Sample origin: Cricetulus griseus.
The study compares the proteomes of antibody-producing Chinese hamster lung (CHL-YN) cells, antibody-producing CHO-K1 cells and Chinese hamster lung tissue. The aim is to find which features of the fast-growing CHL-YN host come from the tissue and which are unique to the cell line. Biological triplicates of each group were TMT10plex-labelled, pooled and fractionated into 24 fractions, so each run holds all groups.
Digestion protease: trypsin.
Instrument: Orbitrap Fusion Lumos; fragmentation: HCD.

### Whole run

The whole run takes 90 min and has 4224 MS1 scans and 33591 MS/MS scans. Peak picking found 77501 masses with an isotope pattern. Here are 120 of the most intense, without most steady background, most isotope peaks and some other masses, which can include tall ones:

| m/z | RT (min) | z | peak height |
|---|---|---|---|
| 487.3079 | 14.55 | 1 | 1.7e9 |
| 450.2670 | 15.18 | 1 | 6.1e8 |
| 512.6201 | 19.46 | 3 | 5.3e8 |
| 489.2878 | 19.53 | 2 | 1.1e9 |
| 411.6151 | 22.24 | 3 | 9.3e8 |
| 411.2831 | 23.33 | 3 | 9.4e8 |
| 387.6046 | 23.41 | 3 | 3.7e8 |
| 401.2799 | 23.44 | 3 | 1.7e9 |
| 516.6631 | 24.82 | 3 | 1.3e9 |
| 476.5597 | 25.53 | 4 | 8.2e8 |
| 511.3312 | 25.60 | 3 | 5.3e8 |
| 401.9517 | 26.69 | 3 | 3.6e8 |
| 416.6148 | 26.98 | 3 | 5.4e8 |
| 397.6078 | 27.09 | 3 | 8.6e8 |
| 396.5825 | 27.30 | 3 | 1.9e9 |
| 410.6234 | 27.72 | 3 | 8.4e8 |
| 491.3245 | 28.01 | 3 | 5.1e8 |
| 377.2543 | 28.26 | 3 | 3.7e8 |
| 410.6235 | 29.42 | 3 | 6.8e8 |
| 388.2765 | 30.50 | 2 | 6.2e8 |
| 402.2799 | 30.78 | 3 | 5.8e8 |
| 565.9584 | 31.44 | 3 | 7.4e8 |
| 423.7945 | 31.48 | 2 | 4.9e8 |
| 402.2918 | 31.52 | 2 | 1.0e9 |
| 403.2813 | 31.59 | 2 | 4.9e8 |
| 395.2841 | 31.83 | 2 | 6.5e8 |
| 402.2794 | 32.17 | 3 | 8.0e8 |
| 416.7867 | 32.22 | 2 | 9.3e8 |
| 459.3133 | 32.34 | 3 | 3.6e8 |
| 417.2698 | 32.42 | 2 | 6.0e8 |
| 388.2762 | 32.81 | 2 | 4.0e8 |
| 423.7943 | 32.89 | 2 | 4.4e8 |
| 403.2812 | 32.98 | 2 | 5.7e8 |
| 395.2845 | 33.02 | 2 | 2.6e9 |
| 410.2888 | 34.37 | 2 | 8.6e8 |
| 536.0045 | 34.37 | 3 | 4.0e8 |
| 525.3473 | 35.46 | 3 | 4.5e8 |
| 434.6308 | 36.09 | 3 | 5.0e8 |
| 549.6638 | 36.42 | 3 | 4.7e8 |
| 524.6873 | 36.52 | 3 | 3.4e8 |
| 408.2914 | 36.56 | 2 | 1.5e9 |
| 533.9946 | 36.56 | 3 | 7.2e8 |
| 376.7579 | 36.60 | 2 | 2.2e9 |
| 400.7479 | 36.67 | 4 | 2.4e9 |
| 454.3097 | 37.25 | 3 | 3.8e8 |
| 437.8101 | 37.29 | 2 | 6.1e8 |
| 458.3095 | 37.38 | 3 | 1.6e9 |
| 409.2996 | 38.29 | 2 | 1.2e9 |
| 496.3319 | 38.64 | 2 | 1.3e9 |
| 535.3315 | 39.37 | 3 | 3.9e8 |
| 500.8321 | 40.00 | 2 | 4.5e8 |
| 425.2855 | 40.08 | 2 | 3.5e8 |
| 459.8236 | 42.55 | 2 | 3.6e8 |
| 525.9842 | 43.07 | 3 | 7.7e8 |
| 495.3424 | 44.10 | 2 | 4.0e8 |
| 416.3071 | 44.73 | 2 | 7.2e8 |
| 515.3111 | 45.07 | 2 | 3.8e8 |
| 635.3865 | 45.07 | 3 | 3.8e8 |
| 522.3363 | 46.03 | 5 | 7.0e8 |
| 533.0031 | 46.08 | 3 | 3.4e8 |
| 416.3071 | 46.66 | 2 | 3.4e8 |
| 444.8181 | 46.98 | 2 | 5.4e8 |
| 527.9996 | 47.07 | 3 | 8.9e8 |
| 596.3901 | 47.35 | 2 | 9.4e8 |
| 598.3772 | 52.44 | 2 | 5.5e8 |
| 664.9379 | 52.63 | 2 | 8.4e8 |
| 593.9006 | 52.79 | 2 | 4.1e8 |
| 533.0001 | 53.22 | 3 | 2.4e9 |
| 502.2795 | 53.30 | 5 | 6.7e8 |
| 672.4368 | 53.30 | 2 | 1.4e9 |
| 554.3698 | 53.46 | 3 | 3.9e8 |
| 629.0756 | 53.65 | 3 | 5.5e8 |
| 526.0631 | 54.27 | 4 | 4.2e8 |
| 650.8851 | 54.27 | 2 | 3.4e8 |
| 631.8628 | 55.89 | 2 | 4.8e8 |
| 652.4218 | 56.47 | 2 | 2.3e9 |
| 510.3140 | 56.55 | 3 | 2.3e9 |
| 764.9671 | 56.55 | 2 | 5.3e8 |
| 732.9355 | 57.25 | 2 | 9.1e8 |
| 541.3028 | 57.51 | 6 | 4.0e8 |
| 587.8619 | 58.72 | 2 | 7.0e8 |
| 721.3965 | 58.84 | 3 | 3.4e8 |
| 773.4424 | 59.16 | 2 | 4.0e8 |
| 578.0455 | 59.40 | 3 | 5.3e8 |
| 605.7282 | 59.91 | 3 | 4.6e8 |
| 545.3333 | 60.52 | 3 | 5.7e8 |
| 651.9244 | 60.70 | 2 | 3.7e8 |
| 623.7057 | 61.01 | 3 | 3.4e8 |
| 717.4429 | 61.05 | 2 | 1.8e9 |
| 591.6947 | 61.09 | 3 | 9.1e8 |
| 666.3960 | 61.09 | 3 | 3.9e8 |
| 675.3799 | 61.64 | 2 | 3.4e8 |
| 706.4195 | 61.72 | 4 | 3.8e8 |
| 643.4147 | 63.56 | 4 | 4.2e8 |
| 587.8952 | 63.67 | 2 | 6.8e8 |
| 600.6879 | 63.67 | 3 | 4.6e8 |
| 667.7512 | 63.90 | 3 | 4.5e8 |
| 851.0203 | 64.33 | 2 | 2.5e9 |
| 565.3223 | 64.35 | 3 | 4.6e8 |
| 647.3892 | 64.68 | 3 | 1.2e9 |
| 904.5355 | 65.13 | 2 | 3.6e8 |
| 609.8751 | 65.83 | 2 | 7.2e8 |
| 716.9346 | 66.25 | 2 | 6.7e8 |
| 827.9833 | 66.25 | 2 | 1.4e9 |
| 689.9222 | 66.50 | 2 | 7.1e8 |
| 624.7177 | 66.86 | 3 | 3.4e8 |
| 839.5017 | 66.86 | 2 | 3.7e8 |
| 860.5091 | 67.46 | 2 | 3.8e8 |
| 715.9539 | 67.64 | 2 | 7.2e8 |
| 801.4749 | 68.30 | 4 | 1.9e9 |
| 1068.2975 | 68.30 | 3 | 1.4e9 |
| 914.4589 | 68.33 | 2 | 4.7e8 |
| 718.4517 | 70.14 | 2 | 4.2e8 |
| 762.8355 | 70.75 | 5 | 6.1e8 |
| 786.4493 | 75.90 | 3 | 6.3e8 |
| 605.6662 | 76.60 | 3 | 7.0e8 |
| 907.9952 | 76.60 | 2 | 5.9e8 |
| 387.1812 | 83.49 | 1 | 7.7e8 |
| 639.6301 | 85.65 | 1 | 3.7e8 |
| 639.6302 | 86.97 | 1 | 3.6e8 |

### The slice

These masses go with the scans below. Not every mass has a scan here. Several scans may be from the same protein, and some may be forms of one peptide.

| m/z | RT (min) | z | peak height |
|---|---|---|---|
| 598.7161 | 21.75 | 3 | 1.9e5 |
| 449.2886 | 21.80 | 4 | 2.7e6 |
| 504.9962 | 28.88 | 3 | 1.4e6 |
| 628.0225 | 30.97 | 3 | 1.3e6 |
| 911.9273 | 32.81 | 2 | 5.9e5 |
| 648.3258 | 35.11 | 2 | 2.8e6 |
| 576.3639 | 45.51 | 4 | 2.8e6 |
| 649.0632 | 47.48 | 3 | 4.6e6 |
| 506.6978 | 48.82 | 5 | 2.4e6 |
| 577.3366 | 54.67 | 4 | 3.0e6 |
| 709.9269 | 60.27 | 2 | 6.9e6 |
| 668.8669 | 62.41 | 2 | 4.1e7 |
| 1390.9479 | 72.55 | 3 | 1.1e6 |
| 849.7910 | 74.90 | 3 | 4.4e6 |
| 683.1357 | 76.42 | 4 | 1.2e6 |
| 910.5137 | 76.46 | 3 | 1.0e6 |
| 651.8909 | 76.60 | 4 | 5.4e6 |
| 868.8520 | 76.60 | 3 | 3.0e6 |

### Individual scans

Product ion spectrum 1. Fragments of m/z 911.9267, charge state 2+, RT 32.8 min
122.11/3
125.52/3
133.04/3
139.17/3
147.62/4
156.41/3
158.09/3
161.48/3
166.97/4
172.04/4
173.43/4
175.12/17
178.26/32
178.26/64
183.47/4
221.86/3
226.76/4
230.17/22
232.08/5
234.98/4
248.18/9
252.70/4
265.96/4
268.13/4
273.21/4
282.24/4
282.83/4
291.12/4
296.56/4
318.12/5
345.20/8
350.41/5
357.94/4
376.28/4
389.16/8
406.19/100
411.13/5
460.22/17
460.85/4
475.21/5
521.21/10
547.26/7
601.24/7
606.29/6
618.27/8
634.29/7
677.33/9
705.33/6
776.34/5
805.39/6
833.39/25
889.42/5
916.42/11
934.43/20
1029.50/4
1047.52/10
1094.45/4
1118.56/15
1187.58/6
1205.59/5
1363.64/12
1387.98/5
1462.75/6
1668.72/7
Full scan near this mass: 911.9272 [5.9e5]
Peak identities: imm(C(cam)) at 133.04, y1-NH3 at 158.09, y1 at 175.12, cleaved tag at 230.17, internal AC[Carbamidomethyl] at 232.08, y2-NH3 at 318.12, b1 at 345.20, y3-NH3 at 389.16, y3 at 406.19, b2 at 460.22, y4 at 521.21, b3 at 547.26, y5-NH3 at 601.24, a4 at 606.29, y5 at 618.27, b4 at 634.29, a5 at 677.33, b5 at 705.33, y7 at 776.34, a6 at 805.39, b6 at 833.39, y8 at 889.42, b7-H2O at 916.42, b7 at 934.43, b8-H2O at 1029.50, b8 at 1047.52, b9 at 1118.56, b10-H2O at 1187.58, b10 at 1205.59, y13 at 1363.64
Suggested sequence: [TMT6plex]-DDSSAQTLASPN[Deamidated]AC[Carbamidomethyl]R, probability 0.99
From: TBC1 domain family member 15 (Tbc1d15, A0A8C2MJC3)

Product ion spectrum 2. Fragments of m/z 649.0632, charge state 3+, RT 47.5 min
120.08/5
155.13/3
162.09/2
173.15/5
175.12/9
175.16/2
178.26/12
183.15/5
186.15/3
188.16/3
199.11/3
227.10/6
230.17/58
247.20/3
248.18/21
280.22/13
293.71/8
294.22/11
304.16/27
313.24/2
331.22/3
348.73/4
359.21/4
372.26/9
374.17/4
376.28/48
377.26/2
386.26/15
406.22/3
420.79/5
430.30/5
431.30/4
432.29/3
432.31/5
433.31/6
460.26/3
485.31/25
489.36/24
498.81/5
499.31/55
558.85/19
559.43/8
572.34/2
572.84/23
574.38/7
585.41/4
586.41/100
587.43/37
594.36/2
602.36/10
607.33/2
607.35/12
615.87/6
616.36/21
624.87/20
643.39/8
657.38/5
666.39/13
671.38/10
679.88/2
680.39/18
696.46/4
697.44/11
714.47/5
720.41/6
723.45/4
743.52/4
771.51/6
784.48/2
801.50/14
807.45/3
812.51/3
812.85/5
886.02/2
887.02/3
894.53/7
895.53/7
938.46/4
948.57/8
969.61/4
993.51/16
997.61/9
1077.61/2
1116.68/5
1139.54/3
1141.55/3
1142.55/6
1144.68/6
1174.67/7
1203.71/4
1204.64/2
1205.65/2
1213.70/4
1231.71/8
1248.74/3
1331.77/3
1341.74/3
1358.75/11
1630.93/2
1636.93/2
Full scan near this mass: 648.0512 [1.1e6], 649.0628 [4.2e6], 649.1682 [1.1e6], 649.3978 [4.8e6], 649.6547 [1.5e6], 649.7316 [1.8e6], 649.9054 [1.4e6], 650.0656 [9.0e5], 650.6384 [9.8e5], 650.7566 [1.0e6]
Peak identities: imm(F) at 120.08, internal PE-CO at 199.11, internal PE at 227.10, cleaved tag at 230.17, y3++ at 293.71, b1++ at 294.22, internal PEF at 374.17, y1 at 376.28, b3-H2O++ at 377.26, b3++ at 386.26, y2 at 489.36, b5++ at 499.31, a1 at 559.43, b6++ at 572.84, y3 at 586.41, b1 at 587.43, b7-H2O++ at 607.35, b7++ at 616.36, p-NH3+++ at 643.39, b8-H2O++ at 671.38, y10++ at 679.88, b8++ at 680.39, y4-H2O at 696.46, y4-NH3 at 697.44, y4 at 714.47, a3 at 743.52, b3 at 771.51, y5-NH3 at 784.48, y5 at 801.50, y6 at 948.57, a5 at 969.61, b5 at 997.61, y7 at 1077.61, a6 at 1116.68, b6 at 1144.68, y8 at 1174.67, a7 at 1203.71, b7-H2O at 1213.70, b7 at 1231.71, y10 at 1358.75
Suggested sequence: [TMT6plex]-K[TMT6plex]PSPEFSQPLK[TMT6plex], probability 0.99
From: Thioredoxin-related transmembrane protein 1 (Tmx1, G3ILB1)

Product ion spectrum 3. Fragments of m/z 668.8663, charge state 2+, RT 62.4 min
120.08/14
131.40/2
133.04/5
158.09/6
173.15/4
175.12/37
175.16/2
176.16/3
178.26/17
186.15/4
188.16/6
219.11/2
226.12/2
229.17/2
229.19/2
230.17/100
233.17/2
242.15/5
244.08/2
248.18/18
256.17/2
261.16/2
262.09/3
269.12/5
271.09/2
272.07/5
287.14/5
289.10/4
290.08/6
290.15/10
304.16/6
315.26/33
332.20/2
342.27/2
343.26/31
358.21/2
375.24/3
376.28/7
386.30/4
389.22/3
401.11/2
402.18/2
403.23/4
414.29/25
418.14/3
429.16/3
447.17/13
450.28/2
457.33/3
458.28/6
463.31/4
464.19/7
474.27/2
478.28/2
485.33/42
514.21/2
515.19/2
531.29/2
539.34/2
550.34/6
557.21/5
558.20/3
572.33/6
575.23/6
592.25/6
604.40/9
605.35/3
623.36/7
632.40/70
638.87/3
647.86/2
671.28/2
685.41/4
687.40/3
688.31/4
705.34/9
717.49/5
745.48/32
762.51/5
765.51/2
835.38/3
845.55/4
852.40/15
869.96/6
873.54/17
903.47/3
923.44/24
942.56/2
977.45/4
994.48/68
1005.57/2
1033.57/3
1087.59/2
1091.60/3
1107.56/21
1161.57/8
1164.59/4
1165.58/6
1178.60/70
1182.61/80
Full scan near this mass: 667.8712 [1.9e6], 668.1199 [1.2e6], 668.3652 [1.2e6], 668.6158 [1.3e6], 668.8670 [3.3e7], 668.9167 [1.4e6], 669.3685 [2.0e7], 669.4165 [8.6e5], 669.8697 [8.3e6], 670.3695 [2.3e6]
Peak identities: imm(F) at 120.08, imm(C(cam)) at 133.04, y1-NH3 at 158.09, y1 at 175.12, internal AF at 219.11, cleaved tag at 230.17, internal FL-CO at 233.17, internal LQ at 242.15, internal FL at 261.16, internal C[Carbamidomethyl]E-CO at 262.09, internal C[Carbamidomethyl]E-H2O at 272.07, y2-NH3 at 287.14, internal QC[Carbamidomethyl] at 289.10, internal C[Carbamidomethyl]E at 290.08, internal AAF at 290.15, y2 at 304.16, a1 at 315.26, internal AFL at 332.20, b1 at 343.26, a2 at 386.30, internal FLQ at 389.22, internal LQC[Carbamidomethyl] at 402.18, internal AAFL at 403.23, b2 at 414.29, internal QC[Carbamidomethyl]E at 418.14, y3-NH3 at 447.17, a3 at 457.33, y3 at 464.19, b3 at 485.33, y4-NH3 at 575.23, y4 at 592.25, a4 at 604.40, b4 at 632.40, y5-NH3 at 688.31, y5 at 705.34, a5 at 717.49, b5 at 745.48, y6-NH3 at 835.38, a6 at 845.55, y6 at 852.40, b6 at 873.54, y7 at 923.44, y8-NH3 at 977.45, y8 at 994.48, a7 at 1005.57, b7 at 1033.57
Suggested sequence: [TMT6plex]-IAAFLQC[Carbamidomethyl]ER, probability 0.99
From: Glutathione S-transferase (Gstm3, G3ILF1)

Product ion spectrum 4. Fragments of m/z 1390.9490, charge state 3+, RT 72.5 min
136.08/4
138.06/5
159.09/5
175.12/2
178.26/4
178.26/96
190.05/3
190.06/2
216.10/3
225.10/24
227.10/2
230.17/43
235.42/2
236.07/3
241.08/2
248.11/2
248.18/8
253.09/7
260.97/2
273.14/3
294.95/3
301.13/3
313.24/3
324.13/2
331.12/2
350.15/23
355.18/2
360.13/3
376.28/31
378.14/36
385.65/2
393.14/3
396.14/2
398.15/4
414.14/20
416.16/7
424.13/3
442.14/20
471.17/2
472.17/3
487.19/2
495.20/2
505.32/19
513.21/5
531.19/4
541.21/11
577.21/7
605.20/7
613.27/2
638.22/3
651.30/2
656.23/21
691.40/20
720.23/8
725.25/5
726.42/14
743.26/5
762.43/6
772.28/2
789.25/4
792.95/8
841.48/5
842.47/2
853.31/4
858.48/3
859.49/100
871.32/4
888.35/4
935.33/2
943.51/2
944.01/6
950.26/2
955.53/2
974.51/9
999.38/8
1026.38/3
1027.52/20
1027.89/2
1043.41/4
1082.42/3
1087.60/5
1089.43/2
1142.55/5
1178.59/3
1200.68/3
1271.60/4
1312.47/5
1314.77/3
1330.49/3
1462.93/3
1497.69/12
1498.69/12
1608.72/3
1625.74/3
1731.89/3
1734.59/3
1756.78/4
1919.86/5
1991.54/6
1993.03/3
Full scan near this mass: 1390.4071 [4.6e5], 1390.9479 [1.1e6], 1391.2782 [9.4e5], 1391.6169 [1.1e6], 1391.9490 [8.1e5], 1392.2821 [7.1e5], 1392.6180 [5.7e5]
Peak identities: imm(Y) at 136.08, imm(W) at 159.09, b1 at 190.05, cleaved tag at 230.17, b2-CH4SO at 241.08, internal DSQ at 331.12, internal PAW at 355.18, y1 at 376.28, b3-CH4SO at 378.14, internal NDY at 393.14, a3 at 414.14, internal DHY at 416.16, b3-H2O at 424.13, b3 at 442.14, internal PEED at 471.17, y2 at 505.32, internal DHYD at 531.19, b4-CH4SO at 541.21, a4 at 577.21, b4 at 605.20, b5-CH4SO at 656.23, y3 at 691.40, b5 at 720.23, b6-CH4SO at 743.26, y4 at 762.43, internal PEEDWD at 772.28, b6-H2O at 789.25, y11++ at 792.95, y5-H2O at 841.48, y5-NH3 at 842.47, y5 at 859.49, b7-CH4SO at 871.32, b7 at 935.33, y13++ at 943.51, y6 at 974.51, b8-CH4SO at 999.38, y7 at 1087.60, y17++ at 1178.59, y8 at 1200.68
Suggested sequence: [Acetyl]-M[Oxidation]DHYDSQQTNDYMQPEEDWDRDLLLDPAWEK[TMT6plex], probability 0.99
From: Actinin, alpha 1 (Actn1, A0A8C2M8H1)

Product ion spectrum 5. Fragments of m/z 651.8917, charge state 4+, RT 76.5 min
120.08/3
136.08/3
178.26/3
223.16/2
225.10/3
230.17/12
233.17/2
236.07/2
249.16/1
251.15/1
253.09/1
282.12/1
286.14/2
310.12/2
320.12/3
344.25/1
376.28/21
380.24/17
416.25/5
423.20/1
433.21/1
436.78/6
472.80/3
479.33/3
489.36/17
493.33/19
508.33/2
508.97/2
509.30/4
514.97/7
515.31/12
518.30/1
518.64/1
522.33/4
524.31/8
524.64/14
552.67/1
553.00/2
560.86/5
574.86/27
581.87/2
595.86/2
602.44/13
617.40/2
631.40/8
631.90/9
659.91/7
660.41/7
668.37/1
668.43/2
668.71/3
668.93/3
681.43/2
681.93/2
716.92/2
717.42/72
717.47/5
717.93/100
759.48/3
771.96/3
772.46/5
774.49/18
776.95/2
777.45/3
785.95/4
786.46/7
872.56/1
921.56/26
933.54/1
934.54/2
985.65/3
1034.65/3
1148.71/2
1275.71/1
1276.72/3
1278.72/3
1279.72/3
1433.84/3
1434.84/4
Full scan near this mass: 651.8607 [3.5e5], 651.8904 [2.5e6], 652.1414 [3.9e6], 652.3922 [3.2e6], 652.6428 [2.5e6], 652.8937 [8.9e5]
Peak identities: imm(F) at 120.08, imm(Y) at 136.08, internal HI-CO at 223.16, internal DH-CO at 225.10, cleaved tag at 230.17, internal HI at 251.15, internal DH at 253.09, internal IGD at 286.14, internal GDH at 310.12, internal FGD at 320.12, y1 at 376.28, b3++ at 380.24, internal IGDH at 423.20, internal IFGD at 433.21, b4++ at 436.78, y2 at 489.36, b5++ at 493.33, b10+++ at 524.31, b10+++ isotope at 524.64, b6++ at 574.86, y3 at 602.44, b7++ at 631.40, b7++ isotope at 631.90, b8++ at 659.91, b8++ isotope at 660.41, b14+++ at 668.37, b9++ at 717.42, y4 at 717.47, b9++ isotope at 717.93, b3 at 759.48, y5 at 774.49, b10-H2O++ at 776.95, b10-H2O++ isotope at 777.45, b10++ at 785.95, b10++ isotope at 786.46, b4 at 872.56, y6 at 921.56, b5 at 985.65, y7 at 1034.65, b6 at 1148.71, b9 at 1433.84, b9 isotope at 1434.84
Suggested sequence: [TMT6plex]-GK[TMT6plex]DILYIGDHIFGDILK[TMT6plex], probability 0.99
From: Cytosolic purine 5'-nucleotidase (Nt5c2, A0A8C2MT17)

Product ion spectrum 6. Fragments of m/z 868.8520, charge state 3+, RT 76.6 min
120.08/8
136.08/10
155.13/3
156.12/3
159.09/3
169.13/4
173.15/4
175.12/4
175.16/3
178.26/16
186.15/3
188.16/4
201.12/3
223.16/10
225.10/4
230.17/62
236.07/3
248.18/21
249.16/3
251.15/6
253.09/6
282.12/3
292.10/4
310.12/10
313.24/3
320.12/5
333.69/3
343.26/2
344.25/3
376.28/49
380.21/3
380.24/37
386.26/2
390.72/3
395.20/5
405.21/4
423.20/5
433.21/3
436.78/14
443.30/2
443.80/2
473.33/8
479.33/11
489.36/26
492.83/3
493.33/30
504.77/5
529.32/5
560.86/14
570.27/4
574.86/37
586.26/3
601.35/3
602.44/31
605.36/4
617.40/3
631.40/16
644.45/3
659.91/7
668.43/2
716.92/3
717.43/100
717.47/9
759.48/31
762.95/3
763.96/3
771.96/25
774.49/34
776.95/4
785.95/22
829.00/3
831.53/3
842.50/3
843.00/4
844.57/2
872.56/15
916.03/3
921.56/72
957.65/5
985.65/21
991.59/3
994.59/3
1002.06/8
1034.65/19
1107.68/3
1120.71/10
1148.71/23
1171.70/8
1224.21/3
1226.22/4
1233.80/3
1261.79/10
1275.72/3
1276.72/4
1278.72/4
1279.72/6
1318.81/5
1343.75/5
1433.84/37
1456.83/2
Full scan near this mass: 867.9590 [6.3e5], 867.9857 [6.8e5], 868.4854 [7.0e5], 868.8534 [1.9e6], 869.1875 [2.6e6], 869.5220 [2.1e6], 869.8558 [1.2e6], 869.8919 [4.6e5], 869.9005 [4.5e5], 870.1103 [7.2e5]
Same neutral mass as scan 5, at another charge and at about the same time. The peaks in common include that scan's b10++, y1, y2, y3, y4, y5, y6 and y7.
Peak identities: imm(F) at 120.08, imm(Y) at 136.08, internal HI-CO at 223.16, internal DH-CO at 225.10, cleaved tag at 230.17, internal HI at 251.15, internal DH at 253.09, internal GDH at 310.12, internal FGD at 320.12, y1 at 376.28, b3++ at 380.24, internal IGDH at 423.20, internal IFGD at 433.21, b4++ at 436.78, y2 at 489.36, b5++ at 493.33, b6++ at 574.86, y3 at 602.44, b7++ at 631.40, b2 at 644.45, b8++ at 659.91, b9++ at 717.43, y4 at 717.47, b3 at 759.48, y5 at 774.49, b10-H2O++ at 776.95, b10++ at 785.95, b11++ at 842.50, b11++ isotope at 843.00, a4 at 844.57, b4 at 872.56, b12++ at 916.03, y6 at 921.56, a5 at 957.65, b5 at 985.65, b14++ at 1002.06, y7 at 1034.65, a6 at 1120.71, b6 at 1148.71, y8 at 1171.70, a7 at 1233.80, b7 at 1261.79, b8 at 1318.81, y10 at 1343.75, b9 at 1433.84, y11 at 1456.83
Suggested sequence: [TMT6plex]-GK[TMT6plex]DILYIGDHIFGDILK[TMT6plex], probability 0.99
From: Cytosolic purine 5'-nucleotidase (Nt5c2, A0A8C2MT17)

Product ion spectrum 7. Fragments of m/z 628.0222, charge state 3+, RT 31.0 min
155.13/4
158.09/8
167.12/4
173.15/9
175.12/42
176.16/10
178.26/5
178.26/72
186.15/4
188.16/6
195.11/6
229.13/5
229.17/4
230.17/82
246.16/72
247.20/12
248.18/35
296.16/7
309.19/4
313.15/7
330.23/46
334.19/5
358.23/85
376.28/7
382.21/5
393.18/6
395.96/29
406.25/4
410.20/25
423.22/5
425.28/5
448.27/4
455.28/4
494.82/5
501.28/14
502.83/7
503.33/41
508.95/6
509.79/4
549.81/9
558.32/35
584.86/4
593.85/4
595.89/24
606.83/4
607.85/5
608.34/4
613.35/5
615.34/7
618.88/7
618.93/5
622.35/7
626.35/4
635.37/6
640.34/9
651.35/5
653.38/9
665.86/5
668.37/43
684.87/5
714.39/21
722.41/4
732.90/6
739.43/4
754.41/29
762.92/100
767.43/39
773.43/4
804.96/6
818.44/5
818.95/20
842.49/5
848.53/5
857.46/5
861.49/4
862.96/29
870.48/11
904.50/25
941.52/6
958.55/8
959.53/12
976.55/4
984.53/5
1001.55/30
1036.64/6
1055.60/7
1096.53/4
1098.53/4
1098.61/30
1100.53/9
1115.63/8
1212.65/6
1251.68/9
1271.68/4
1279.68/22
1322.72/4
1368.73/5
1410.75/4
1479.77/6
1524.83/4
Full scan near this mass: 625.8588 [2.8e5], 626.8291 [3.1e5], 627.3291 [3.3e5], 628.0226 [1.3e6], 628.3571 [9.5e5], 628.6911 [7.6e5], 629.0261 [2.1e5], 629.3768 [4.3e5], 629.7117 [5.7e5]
Peak identities: y1-NH3 at 158.09, internal PP-CO at 167.12, y1 at 175.12, internal PP at 195.11, y2-NH3 at 229.13, cleaved tag at 230.17, y2 at 246.16, internal PPT at 296.16, internal PTN at 313.15, a1 at 330.23, b1 at 358.23, internal PPTN at 410.20, internal PPVE at 423.22, internal PPPR at 448.27, b2 at 455.28, y9-NH3++ at 501.28, y14+++ at 508.95, y9++ at 509.79, y10-NH3++ at 549.81, y10++ at 558.32, y11-NH3++ at 606.83, b9++ at 607.85, y11++ at 615.34, p-NH3+++ at 622.35, b4-H2O at 635.37, y6-NH3 at 651.35, b4 at 653.38, y12++ at 665.86, y6 at 668.37, y13++ at 714.39, a5 at 739.43, y14-NH3++ at 754.41, y14++ at 762.92, b5 at 767.43, b13++ at 818.95, y8-NH3 at 904.50, y9-NH3 at 1001.55, y10-NH3 at 1098.61, y10 at 1115.63, y11-NH3 at 1212.65, y13-NH3 at 1410.75, y14 at 1524.83
Suggested sequence: [TMT6plex]-QPPTNPPPRPPVEAR, probability 0.99
From: Cytochrome b-245 light chain (I79_000233, G3GRT9)

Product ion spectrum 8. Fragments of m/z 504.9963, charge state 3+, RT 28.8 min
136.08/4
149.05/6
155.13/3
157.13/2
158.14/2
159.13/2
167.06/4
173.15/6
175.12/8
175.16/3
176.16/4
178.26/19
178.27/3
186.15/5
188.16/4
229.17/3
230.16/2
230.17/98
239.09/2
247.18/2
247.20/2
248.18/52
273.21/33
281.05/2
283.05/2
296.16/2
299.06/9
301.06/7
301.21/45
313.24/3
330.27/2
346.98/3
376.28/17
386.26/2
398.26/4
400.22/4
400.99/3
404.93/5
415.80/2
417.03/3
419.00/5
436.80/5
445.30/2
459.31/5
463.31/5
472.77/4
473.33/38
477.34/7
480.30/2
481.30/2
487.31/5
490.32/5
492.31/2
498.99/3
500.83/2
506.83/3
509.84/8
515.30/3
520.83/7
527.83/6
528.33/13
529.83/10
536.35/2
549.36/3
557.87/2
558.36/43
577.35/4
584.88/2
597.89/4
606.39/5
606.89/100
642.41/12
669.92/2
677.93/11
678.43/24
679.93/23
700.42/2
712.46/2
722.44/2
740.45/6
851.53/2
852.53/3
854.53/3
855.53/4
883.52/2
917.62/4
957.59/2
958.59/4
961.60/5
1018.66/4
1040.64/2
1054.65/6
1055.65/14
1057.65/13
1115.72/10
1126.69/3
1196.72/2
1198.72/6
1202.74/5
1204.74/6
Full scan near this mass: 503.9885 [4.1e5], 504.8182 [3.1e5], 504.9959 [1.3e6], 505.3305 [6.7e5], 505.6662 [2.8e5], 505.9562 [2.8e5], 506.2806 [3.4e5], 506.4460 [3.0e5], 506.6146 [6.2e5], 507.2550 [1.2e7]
Peak identities: cleaved tag at 230.17, a1 at 273.21, internal PPT at 296.16, b1 at 301.21, y1 at 376.28, b2 at 398.26, y7+++ at 404.93, y3++ at 415.80, y4++ at 459.31, y2 at 473.33, p-H2O+++ at 498.99, y5-H2O++ at 500.83, y5++ at 509.84, b6++ at 520.83, y6-H2O++ at 549.36, y6++ at 558.36, y7-H2O++ at 597.89, y7++ at 606.89, internal PPTSK[TMT6plex] at 740.45, y4 at 917.62, y5 at 1018.66, y6 at 1115.72
Suggested sequence: [TMT6plex]-APPTSK[TMT6plex]PK[TMT6plex], probability 0.99
From: Ankyrin repeat and SAM domain containing 1 (Anks1a, A0A8C2MK74)

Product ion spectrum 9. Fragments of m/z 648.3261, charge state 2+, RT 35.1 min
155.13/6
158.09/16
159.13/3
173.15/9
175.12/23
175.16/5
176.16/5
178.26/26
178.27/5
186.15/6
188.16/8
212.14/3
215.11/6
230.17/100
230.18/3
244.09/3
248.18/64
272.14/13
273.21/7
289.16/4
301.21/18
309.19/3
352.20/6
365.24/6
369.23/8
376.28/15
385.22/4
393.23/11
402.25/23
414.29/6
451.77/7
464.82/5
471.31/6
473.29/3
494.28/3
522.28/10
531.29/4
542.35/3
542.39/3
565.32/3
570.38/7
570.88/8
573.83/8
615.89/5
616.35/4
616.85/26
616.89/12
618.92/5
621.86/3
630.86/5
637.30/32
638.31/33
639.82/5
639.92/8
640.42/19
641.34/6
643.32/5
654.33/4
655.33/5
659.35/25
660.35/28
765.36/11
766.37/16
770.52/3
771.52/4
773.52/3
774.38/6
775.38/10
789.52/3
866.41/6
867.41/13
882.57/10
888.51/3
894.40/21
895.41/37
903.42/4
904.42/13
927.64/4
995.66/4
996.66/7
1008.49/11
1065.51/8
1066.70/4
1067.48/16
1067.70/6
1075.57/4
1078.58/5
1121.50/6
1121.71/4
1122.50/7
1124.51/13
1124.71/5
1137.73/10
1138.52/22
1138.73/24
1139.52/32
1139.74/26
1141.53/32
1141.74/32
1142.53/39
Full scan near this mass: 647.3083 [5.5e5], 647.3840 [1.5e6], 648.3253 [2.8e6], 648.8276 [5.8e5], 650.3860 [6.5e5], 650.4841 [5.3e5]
Peak identities: y1-NH3 at 158.09, y1 at 175.12, y2-NH3 at 215.11, cleaved tag at 230.17, y3-NH3 at 272.14, y3 at 289.16, a1 at 365.24, y4-NH3 at 385.22, b1 at 393.23, y4 at 402.25, a2 at 494.28, b2 at 522.28, y5 at 531.29, b3 at 637.30, y6-H2O at 641.34, y6 at 659.35, b4 at 765.36, y7 at 774.38, a5 at 866.41, b5 at 894.40, y8 at 903.42
Suggested sequence: [TMT6plex]-YEDQELGGR, probability 0.99
From: Tyrosine-protein kinase BAZ1B (Baz1b, A0A8C2QBZ6)
Probable second peptide in the scan: [TMT6plex]-AIGVK[TMT6plex]PPR/2 at m/z 648.43, with y3 at 369.23, b2 at 414.29, b3 at 471.31, b4 at 570.38, y6 at 882.57, b5 at 927.64, y7 at 995.66

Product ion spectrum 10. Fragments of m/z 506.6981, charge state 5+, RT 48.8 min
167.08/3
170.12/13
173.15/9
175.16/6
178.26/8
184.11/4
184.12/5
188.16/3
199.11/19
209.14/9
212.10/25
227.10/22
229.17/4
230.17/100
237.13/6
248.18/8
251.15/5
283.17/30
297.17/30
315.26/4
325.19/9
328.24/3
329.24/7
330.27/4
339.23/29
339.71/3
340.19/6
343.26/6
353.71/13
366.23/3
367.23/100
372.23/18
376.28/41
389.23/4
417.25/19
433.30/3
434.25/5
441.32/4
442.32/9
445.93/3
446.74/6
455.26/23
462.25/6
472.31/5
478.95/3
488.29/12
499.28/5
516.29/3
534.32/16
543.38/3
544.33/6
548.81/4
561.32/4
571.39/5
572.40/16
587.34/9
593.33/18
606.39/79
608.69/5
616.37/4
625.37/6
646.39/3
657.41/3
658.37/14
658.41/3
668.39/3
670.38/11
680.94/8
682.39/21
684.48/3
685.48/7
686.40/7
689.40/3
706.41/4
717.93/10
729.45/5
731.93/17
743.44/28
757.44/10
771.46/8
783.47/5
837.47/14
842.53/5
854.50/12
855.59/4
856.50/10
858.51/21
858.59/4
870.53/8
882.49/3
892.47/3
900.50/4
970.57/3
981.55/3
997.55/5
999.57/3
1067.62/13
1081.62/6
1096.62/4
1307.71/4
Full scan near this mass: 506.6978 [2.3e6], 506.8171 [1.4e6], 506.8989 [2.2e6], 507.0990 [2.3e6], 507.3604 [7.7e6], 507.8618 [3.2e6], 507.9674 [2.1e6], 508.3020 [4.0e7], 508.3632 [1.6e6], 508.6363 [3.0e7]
Peak identities: internal PN-CO at 184.11, b1++ at 184.12, internal PE-CO at 199.11, internal HV-CO at 209.14, internal PN at 212.10, internal PE at 227.10, cleaved tag at 230.17, internal HV at 237.13, internal LH at 251.15, b3++ at 297.17, internal PNL at 325.19, a1 at 339.23, internal PEL at 340.19, b4++ at 353.71, b1 at 367.23, y4++ at 372.23, y1 at 376.28, b5++ at 389.23, b7+++ at 417.25, b6++ at 446.74, b8+++ at 455.26, internal PNLH at 462.25, internal K[TMT6plex]N at 472.31, b9+++ at 488.29, y7++ at 534.32, internal ADK[TMT6plex] at 544.33, internal PNLHV at 561.32, internal DK[TMT6plex]N at 587.34, b3 at 593.33, y3 at 606.39, y12+++ at 608.69, b7-H2O++ at 616.37, b7++ at 625.37, y13+++ at 646.39, internal LADK[TMT6plex] at 657.41, internal ADK[TMT6plex]N at 658.37, b8++ at 682.39, internal DK[TMT6plex]NV at 686.40, y14+++ at 689.40, b4 at 706.41, b9++ at 731.93, y4 at 743.44, b11++ at 837.47, b6 at 892.47, y6 at 970.57, y7 at 1067.62
Suggested sequence: [TMT6plex]-HPELADK[TMT6plex]NVPNLHVMK[TMT6plex], probability 0.99
From: Small ribosomal subunit protein eS10 (Rps10, A0A3L7IM84)

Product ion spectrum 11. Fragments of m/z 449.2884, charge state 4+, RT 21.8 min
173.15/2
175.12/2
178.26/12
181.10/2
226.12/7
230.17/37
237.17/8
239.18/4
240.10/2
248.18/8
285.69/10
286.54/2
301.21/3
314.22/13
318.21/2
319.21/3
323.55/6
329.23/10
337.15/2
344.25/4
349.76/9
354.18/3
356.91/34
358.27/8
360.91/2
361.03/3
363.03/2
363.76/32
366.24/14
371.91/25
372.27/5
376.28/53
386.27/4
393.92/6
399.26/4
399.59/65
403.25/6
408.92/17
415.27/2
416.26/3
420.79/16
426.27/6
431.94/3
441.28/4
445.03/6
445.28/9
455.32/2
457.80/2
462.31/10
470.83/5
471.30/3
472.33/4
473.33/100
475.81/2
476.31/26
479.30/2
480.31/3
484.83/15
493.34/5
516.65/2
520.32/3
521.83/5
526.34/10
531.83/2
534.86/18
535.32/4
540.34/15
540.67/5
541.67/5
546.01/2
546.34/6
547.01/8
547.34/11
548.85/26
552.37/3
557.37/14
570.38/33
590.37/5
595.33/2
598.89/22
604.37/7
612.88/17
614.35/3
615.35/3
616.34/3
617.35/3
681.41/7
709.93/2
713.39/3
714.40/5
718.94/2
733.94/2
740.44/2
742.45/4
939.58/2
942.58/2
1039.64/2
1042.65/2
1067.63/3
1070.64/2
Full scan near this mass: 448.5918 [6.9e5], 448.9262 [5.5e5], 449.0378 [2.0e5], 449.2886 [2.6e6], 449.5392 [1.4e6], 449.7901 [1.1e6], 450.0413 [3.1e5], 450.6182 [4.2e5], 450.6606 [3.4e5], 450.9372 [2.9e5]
Peak identities: internal PQ at 226.12, cleaved tag at 230.17, y2++ at 237.17, y3++ at 285.69, b4+++ at 323.55, internal PQQ at 354.18, b2-NH3++ at 363.76, b5+++ at 366.24, b2++ at 372.27, y1 at 376.28, b1 at 386.27, b6+++ at 408.92, b3++ at 420.79, b7+++ at 441.28, p-NH3++++ at 445.03, p-NH3++++ isotope at 445.28, y2-H2O at 455.32, y2 at 473.33, b4-NH3++ at 476.31, b4++ at 484.83, b5-NH3++ at 540.34, b5++ at 548.85, y3-H2O at 552.37, y3 at 570.38, b6-NH3++ at 604.37, b6++ at 612.88, y4-NH3 at 681.41, b8++ at 709.93
Suggested sequence: [TMT6plex]-RK[TMT6plex]PQQQPPK[TMT6plex], probability 0.99
From: Thioredoxin-related transmembrane protein 1 (Tmx1, G3ILB1)

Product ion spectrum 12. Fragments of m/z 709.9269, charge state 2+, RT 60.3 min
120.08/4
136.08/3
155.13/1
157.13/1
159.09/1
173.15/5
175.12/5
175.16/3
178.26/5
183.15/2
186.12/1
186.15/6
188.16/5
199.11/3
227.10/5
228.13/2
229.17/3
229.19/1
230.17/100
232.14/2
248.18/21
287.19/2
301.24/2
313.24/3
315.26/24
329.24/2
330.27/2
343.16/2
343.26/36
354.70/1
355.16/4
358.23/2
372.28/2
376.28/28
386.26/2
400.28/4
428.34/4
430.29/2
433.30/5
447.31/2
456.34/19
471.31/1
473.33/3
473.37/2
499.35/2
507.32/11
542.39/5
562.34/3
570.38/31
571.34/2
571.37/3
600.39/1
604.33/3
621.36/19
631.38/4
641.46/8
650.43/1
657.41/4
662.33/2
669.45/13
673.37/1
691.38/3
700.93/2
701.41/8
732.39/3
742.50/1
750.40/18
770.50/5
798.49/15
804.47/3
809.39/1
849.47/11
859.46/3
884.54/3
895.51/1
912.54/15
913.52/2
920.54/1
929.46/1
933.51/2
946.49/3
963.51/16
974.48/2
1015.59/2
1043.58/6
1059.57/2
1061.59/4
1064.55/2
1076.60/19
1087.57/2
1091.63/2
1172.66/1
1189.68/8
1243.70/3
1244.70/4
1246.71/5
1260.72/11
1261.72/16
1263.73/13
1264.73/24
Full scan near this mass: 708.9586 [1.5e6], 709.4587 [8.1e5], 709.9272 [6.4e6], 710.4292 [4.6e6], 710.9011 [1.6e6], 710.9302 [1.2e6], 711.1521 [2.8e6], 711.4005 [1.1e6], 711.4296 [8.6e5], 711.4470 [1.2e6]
Peak identities: internal LN at 228.13, cleaved tag at 230.17, a1 at 315.26, internal NVE at 343.16, b1 at 343.26, y1 at 376.28, a2 at 428.34, b2 at 456.34, y2 at 507.32, a3 at 542.39, b3 at 570.38, y3-NH3 at 604.33, y3 at 621.36, a4 at 641.46, b4 at 669.45, p-H2O++ at 700.93, p-NH3++ at 701.41, y4-H2O at 732.39, y4 at 750.40, a5 at 770.50, b5 at 798.49, y5 at 849.47, a6 at 884.54, b6-NH3 at 895.51, b6 at 912.54, y6-NH3 at 946.49, y6 at 963.51, a7 at 1015.59, b7 at 1043.58, y7-NH3 at 1059.57, y7 at 1076.60
Suggested sequence: [TMT6plex]-LLNVENMK[TMT6plex], probability 0.99
From: TBC1 domain family member 15 (Tbc1d15, A0A8C2MJC3)

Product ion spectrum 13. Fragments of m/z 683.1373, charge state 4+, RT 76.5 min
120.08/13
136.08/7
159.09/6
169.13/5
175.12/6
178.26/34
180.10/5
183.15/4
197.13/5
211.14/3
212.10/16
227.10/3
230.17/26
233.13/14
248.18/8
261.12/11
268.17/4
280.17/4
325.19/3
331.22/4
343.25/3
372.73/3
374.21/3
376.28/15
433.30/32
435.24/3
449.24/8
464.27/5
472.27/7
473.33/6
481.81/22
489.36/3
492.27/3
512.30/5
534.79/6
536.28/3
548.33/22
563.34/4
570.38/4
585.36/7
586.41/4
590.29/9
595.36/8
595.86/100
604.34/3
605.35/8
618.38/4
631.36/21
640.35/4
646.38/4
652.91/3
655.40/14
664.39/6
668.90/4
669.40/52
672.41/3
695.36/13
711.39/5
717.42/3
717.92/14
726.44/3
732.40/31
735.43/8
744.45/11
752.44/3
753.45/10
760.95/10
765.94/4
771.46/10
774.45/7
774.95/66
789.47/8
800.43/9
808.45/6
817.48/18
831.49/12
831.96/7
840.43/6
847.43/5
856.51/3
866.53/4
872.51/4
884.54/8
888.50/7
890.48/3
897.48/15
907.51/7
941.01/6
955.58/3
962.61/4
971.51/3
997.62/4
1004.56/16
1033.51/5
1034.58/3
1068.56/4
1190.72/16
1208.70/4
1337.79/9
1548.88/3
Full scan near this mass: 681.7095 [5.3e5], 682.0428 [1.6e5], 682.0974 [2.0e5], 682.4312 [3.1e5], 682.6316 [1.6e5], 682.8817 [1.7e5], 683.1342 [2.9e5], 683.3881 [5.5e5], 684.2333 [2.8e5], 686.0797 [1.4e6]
Peak identities: imm(F) at 120.08, imm(Y) at 136.08, internal LP-CO at 183.15, internal LP at 211.14, internal PN at 212.10, cleaved tag at 230.17, internal PY-CO at 233.13, internal PY at 261.12, internal PNL at 325.19, internal LPY at 374.21, y1 at 376.28, y2 at 433.30, b4++ at 481.81, y7++ at 534.79, y3 at 548.33, b6++ at 595.86, y4-CH4SO at 631.36, b7++ at 669.40, y4 at 695.36, b8++ at 717.92, y5-CH4SO at 744.45, b9-H2O++ at 765.94, b9++ at 774.95, y5 at 808.45, b10++ at 831.49, y6-CH4SO at 907.51, b4 at 962.61, y6 at 971.51, y7-CH4SO at 1004.56, y7 at 1068.56, b6 at 1190.72, b7 at 1337.79, b9 at 1548.88
Suggested sequence: [TMT6plex]-FK[TMT6plex]LDLDFPNLPYLM[Oxidation]DGK[TMT6plex], probability 0.99
From: Glutathione S-transferase (Gstm3, G3ILF1)

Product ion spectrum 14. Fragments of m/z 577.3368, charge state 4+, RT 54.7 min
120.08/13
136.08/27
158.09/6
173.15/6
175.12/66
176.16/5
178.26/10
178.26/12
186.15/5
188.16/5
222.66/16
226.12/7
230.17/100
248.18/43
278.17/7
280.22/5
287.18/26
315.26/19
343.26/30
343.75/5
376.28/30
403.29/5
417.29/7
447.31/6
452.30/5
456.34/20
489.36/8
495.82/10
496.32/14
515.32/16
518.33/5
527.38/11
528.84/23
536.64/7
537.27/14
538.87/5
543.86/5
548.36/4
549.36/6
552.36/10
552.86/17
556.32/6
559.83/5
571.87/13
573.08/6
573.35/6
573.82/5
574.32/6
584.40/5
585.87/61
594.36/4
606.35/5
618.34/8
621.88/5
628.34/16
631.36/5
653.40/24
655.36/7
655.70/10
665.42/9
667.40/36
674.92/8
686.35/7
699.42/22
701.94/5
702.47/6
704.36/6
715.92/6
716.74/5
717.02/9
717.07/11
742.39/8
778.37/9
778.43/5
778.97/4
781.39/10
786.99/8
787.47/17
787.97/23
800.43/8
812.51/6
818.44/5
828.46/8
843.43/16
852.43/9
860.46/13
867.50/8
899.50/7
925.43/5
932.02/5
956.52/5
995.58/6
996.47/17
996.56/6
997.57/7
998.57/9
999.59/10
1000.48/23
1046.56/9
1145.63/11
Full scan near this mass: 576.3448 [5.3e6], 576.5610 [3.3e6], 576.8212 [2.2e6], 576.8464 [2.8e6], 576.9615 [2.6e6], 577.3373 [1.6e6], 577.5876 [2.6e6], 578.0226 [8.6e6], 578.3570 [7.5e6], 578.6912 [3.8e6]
Peak identities: imm(Y) at 136.08, y1-NH3 at 158.09, y1 at 175.12, y3++ at 222.66, cleaved tag at 230.17, y4-H2O++ at 278.17, y4++ at 287.18, a1 at 315.26, b1 at 343.26, b2 at 456.34, b3 at 527.38, b6++ at 528.84, y11+++ at 536.64, y4-NH3 at 556.32, p-NH3++++ at 573.08, y4 at 573.35, b4 at 584.40, b7++ at 585.87, y15+++ at 655.36, y15+++ isotope at 655.70, b8++ at 667.40, b5 at 699.42, y6-NH3 at 742.39, y7-NH3 at 843.43, y7 at 860.46, b12++ at 867.50, b13++ at 932.02, y8-NH3 at 956.52
Suggested sequence: [TMT6plex]-ILAGDK[TMT6plex]NYITADELRR, probability 0.99
From: Actinin, alpha 1 (Actn1, A0A8C2M8H1)
Probable second peptide in the scan: [TMT6plex]-K[TMT6plex]VFASLPQVER/3 at m/z 578.02, with y5 at 628.34, y7 at 828.46, y8 at 899.50, y9 at 1046.56, y10 at 1145.63

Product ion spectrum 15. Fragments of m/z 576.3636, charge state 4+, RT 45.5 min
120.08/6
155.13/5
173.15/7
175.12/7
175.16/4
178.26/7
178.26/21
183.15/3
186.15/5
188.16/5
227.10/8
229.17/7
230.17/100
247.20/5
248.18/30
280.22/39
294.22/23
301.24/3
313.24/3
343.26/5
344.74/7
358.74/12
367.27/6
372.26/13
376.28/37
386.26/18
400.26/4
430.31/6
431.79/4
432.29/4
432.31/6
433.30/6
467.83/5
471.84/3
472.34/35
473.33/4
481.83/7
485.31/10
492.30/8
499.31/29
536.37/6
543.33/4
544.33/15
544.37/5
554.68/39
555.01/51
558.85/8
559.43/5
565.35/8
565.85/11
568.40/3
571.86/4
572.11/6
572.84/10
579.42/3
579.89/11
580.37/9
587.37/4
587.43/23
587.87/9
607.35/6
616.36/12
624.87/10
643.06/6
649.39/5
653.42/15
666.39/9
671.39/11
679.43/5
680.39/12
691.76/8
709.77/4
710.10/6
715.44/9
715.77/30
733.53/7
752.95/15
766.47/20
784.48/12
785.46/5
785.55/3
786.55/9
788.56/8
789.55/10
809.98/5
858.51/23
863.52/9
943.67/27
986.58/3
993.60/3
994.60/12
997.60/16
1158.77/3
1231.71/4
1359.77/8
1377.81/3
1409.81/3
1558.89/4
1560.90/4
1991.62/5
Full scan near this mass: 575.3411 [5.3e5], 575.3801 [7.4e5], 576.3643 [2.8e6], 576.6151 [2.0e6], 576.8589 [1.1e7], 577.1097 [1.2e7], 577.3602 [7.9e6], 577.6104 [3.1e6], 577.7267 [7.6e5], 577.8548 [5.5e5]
Compared with scan 2, this peptide measures about 357.26 Da heavier. Recurring here: scan 2's b3++, b5, b5++, b6++, b7, b7++, b8++ and y1. Shifted by that mass, divided by the ion's charge: that scan's y3 to 943.67 (y4 here), y3++ to 472.34 (y4++ here), y5 to 1158.77 (y6 here), y10++ to 858.51 (y11++ here).
Peak identities: imm(F) at 120.08, cleaved tag at 230.17, b1++ at 294.22, y2++ at 367.27, y1 at 376.28, b3++ at 386.26, y4++ at 472.34, b5++ at 499.31, y5++ at 536.37, a1 at 559.43, internal PLK[TMT6plex] at 568.40, p-H2O++++ at 571.86, p-NH3++++ at 572.11, b6++ at 572.84, y6++ at 579.89, b1 at 587.43, b7-H2O++ at 607.35, b7++ at 616.36, b11+++ at 643.06, y7++ at 653.42, b8-H2O++ at 671.39, b8++ at 680.39, y2 at 733.53, y9++ at 766.47, b10++ at 785.46, y10++ at 809.98, y11++ at 858.51, y4 at 943.67, b5 at 997.60, y6 at 1158.77, b7 at 1231.71, b8 at 1359.77
Suggested sequence: [TMT6plex]-K[TMT6plex]PSPEFSQPLK[TMT6plex]K[TMT6plex], probability 0.99
From: Thioredoxin-related transmembrane protein 1 (Tmx1, G3ILB1)

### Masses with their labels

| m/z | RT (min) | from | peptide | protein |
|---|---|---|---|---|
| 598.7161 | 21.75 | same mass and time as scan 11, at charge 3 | [TMT6plex]-RK[TMT6plex]PQQQPPK[TMT6plex] | Tmx1 |
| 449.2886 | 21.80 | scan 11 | [TMT6plex]-RK[TMT6plex]PQQQPPK[TMT6plex] | Tmx1 |
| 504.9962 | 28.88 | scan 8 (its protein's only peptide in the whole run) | [TMT6plex]-APPTSK[TMT6plex]PK[TMT6plex] | Anks1a (rests on one peptide) |
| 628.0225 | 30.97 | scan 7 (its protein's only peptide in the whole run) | [TMT6plex]-QPPTNPPPRPPVEAR | Cytochrome b-245 light chain (G3GRT9) (rests on one peptide) |
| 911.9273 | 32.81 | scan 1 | [TMT6plex]-DDSSAQTLASPN[Deamidated]AC[Carbamidomethyl]R | Tbc1d15 |
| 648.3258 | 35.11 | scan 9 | [TMT6plex]-YEDQELGGR | Baz1b |
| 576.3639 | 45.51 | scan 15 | [TMT6plex]-K[TMT6plex]PSPEFSQPLK[TMT6plex]K[TMT6plex] | Tmx1 |
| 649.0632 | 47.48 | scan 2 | [TMT6plex]-K[TMT6plex]PSPEFSQPLK[TMT6plex] | Tmx1 |
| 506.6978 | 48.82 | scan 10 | [TMT6plex]-HPELADK[TMT6plex]NVPNLHVMK[TMT6plex] | Rps10 |
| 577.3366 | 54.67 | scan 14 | [TMT6plex]-ILAGDK[TMT6plex]NYITADELRR | Actn1 |
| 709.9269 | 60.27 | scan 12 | [TMT6plex]-LLNVENMK[TMT6plex] | Tbc1d15 |
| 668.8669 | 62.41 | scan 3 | [TMT6plex]-IAAFLQC[Carbamidomethyl]ER | Gstm3 |
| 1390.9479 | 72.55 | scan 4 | [Acetyl]-M[Oxidation]DHYDSQQTNDYMQPEEDWDRDLLLDPAWEK[TMT6plex] | Actn1 |
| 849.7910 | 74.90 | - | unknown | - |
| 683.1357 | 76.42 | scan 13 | [TMT6plex]-FK[TMT6plex]LDLDFPNLPYLM[Oxidation]DGK[TMT6plex] | Gstm3 |
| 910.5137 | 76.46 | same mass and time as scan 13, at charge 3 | [TMT6plex]-FK[TMT6plex]LDLDFPNLPYLM[Oxidation]DGK[TMT6plex] | Gstm3 |
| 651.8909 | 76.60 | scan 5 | [TMT6plex]-GK[TMT6plex]DILYIGDHIFGDILK[TMT6plex] | Nt5c2 |
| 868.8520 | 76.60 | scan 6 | [TMT6plex]-GK[TMT6plex]DILYIGDHIFGDILK[TMT6plex] | Nt5c2 |

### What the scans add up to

- Scans 1 and 12: 2 peptides of TBC1 domain family member 15 (Tbc1d15, A0A8C2MJC3). These scans cover residues 315-322 and 655-669 of its 673 residues.
- Scans 2, 11 and 15: 3 peptides of Thioredoxin-related transmembrane protein 1 (Tmx1, G3ILB1). These scans cover residues 212-232 of its 278 residues.
- Scans 3 and 13: 2 peptides of Glutathione S-transferase (Gstm3, G3ILF1). These scans cover residues 57-73 and 200-208 of its 227 residues.
- Scans 4 and 14: 2 peptides of Actinin, alpha 1 (Actn1, A0A8C2M8H1). These scans cover residues 1-31 and 857-872 of its 914 residues.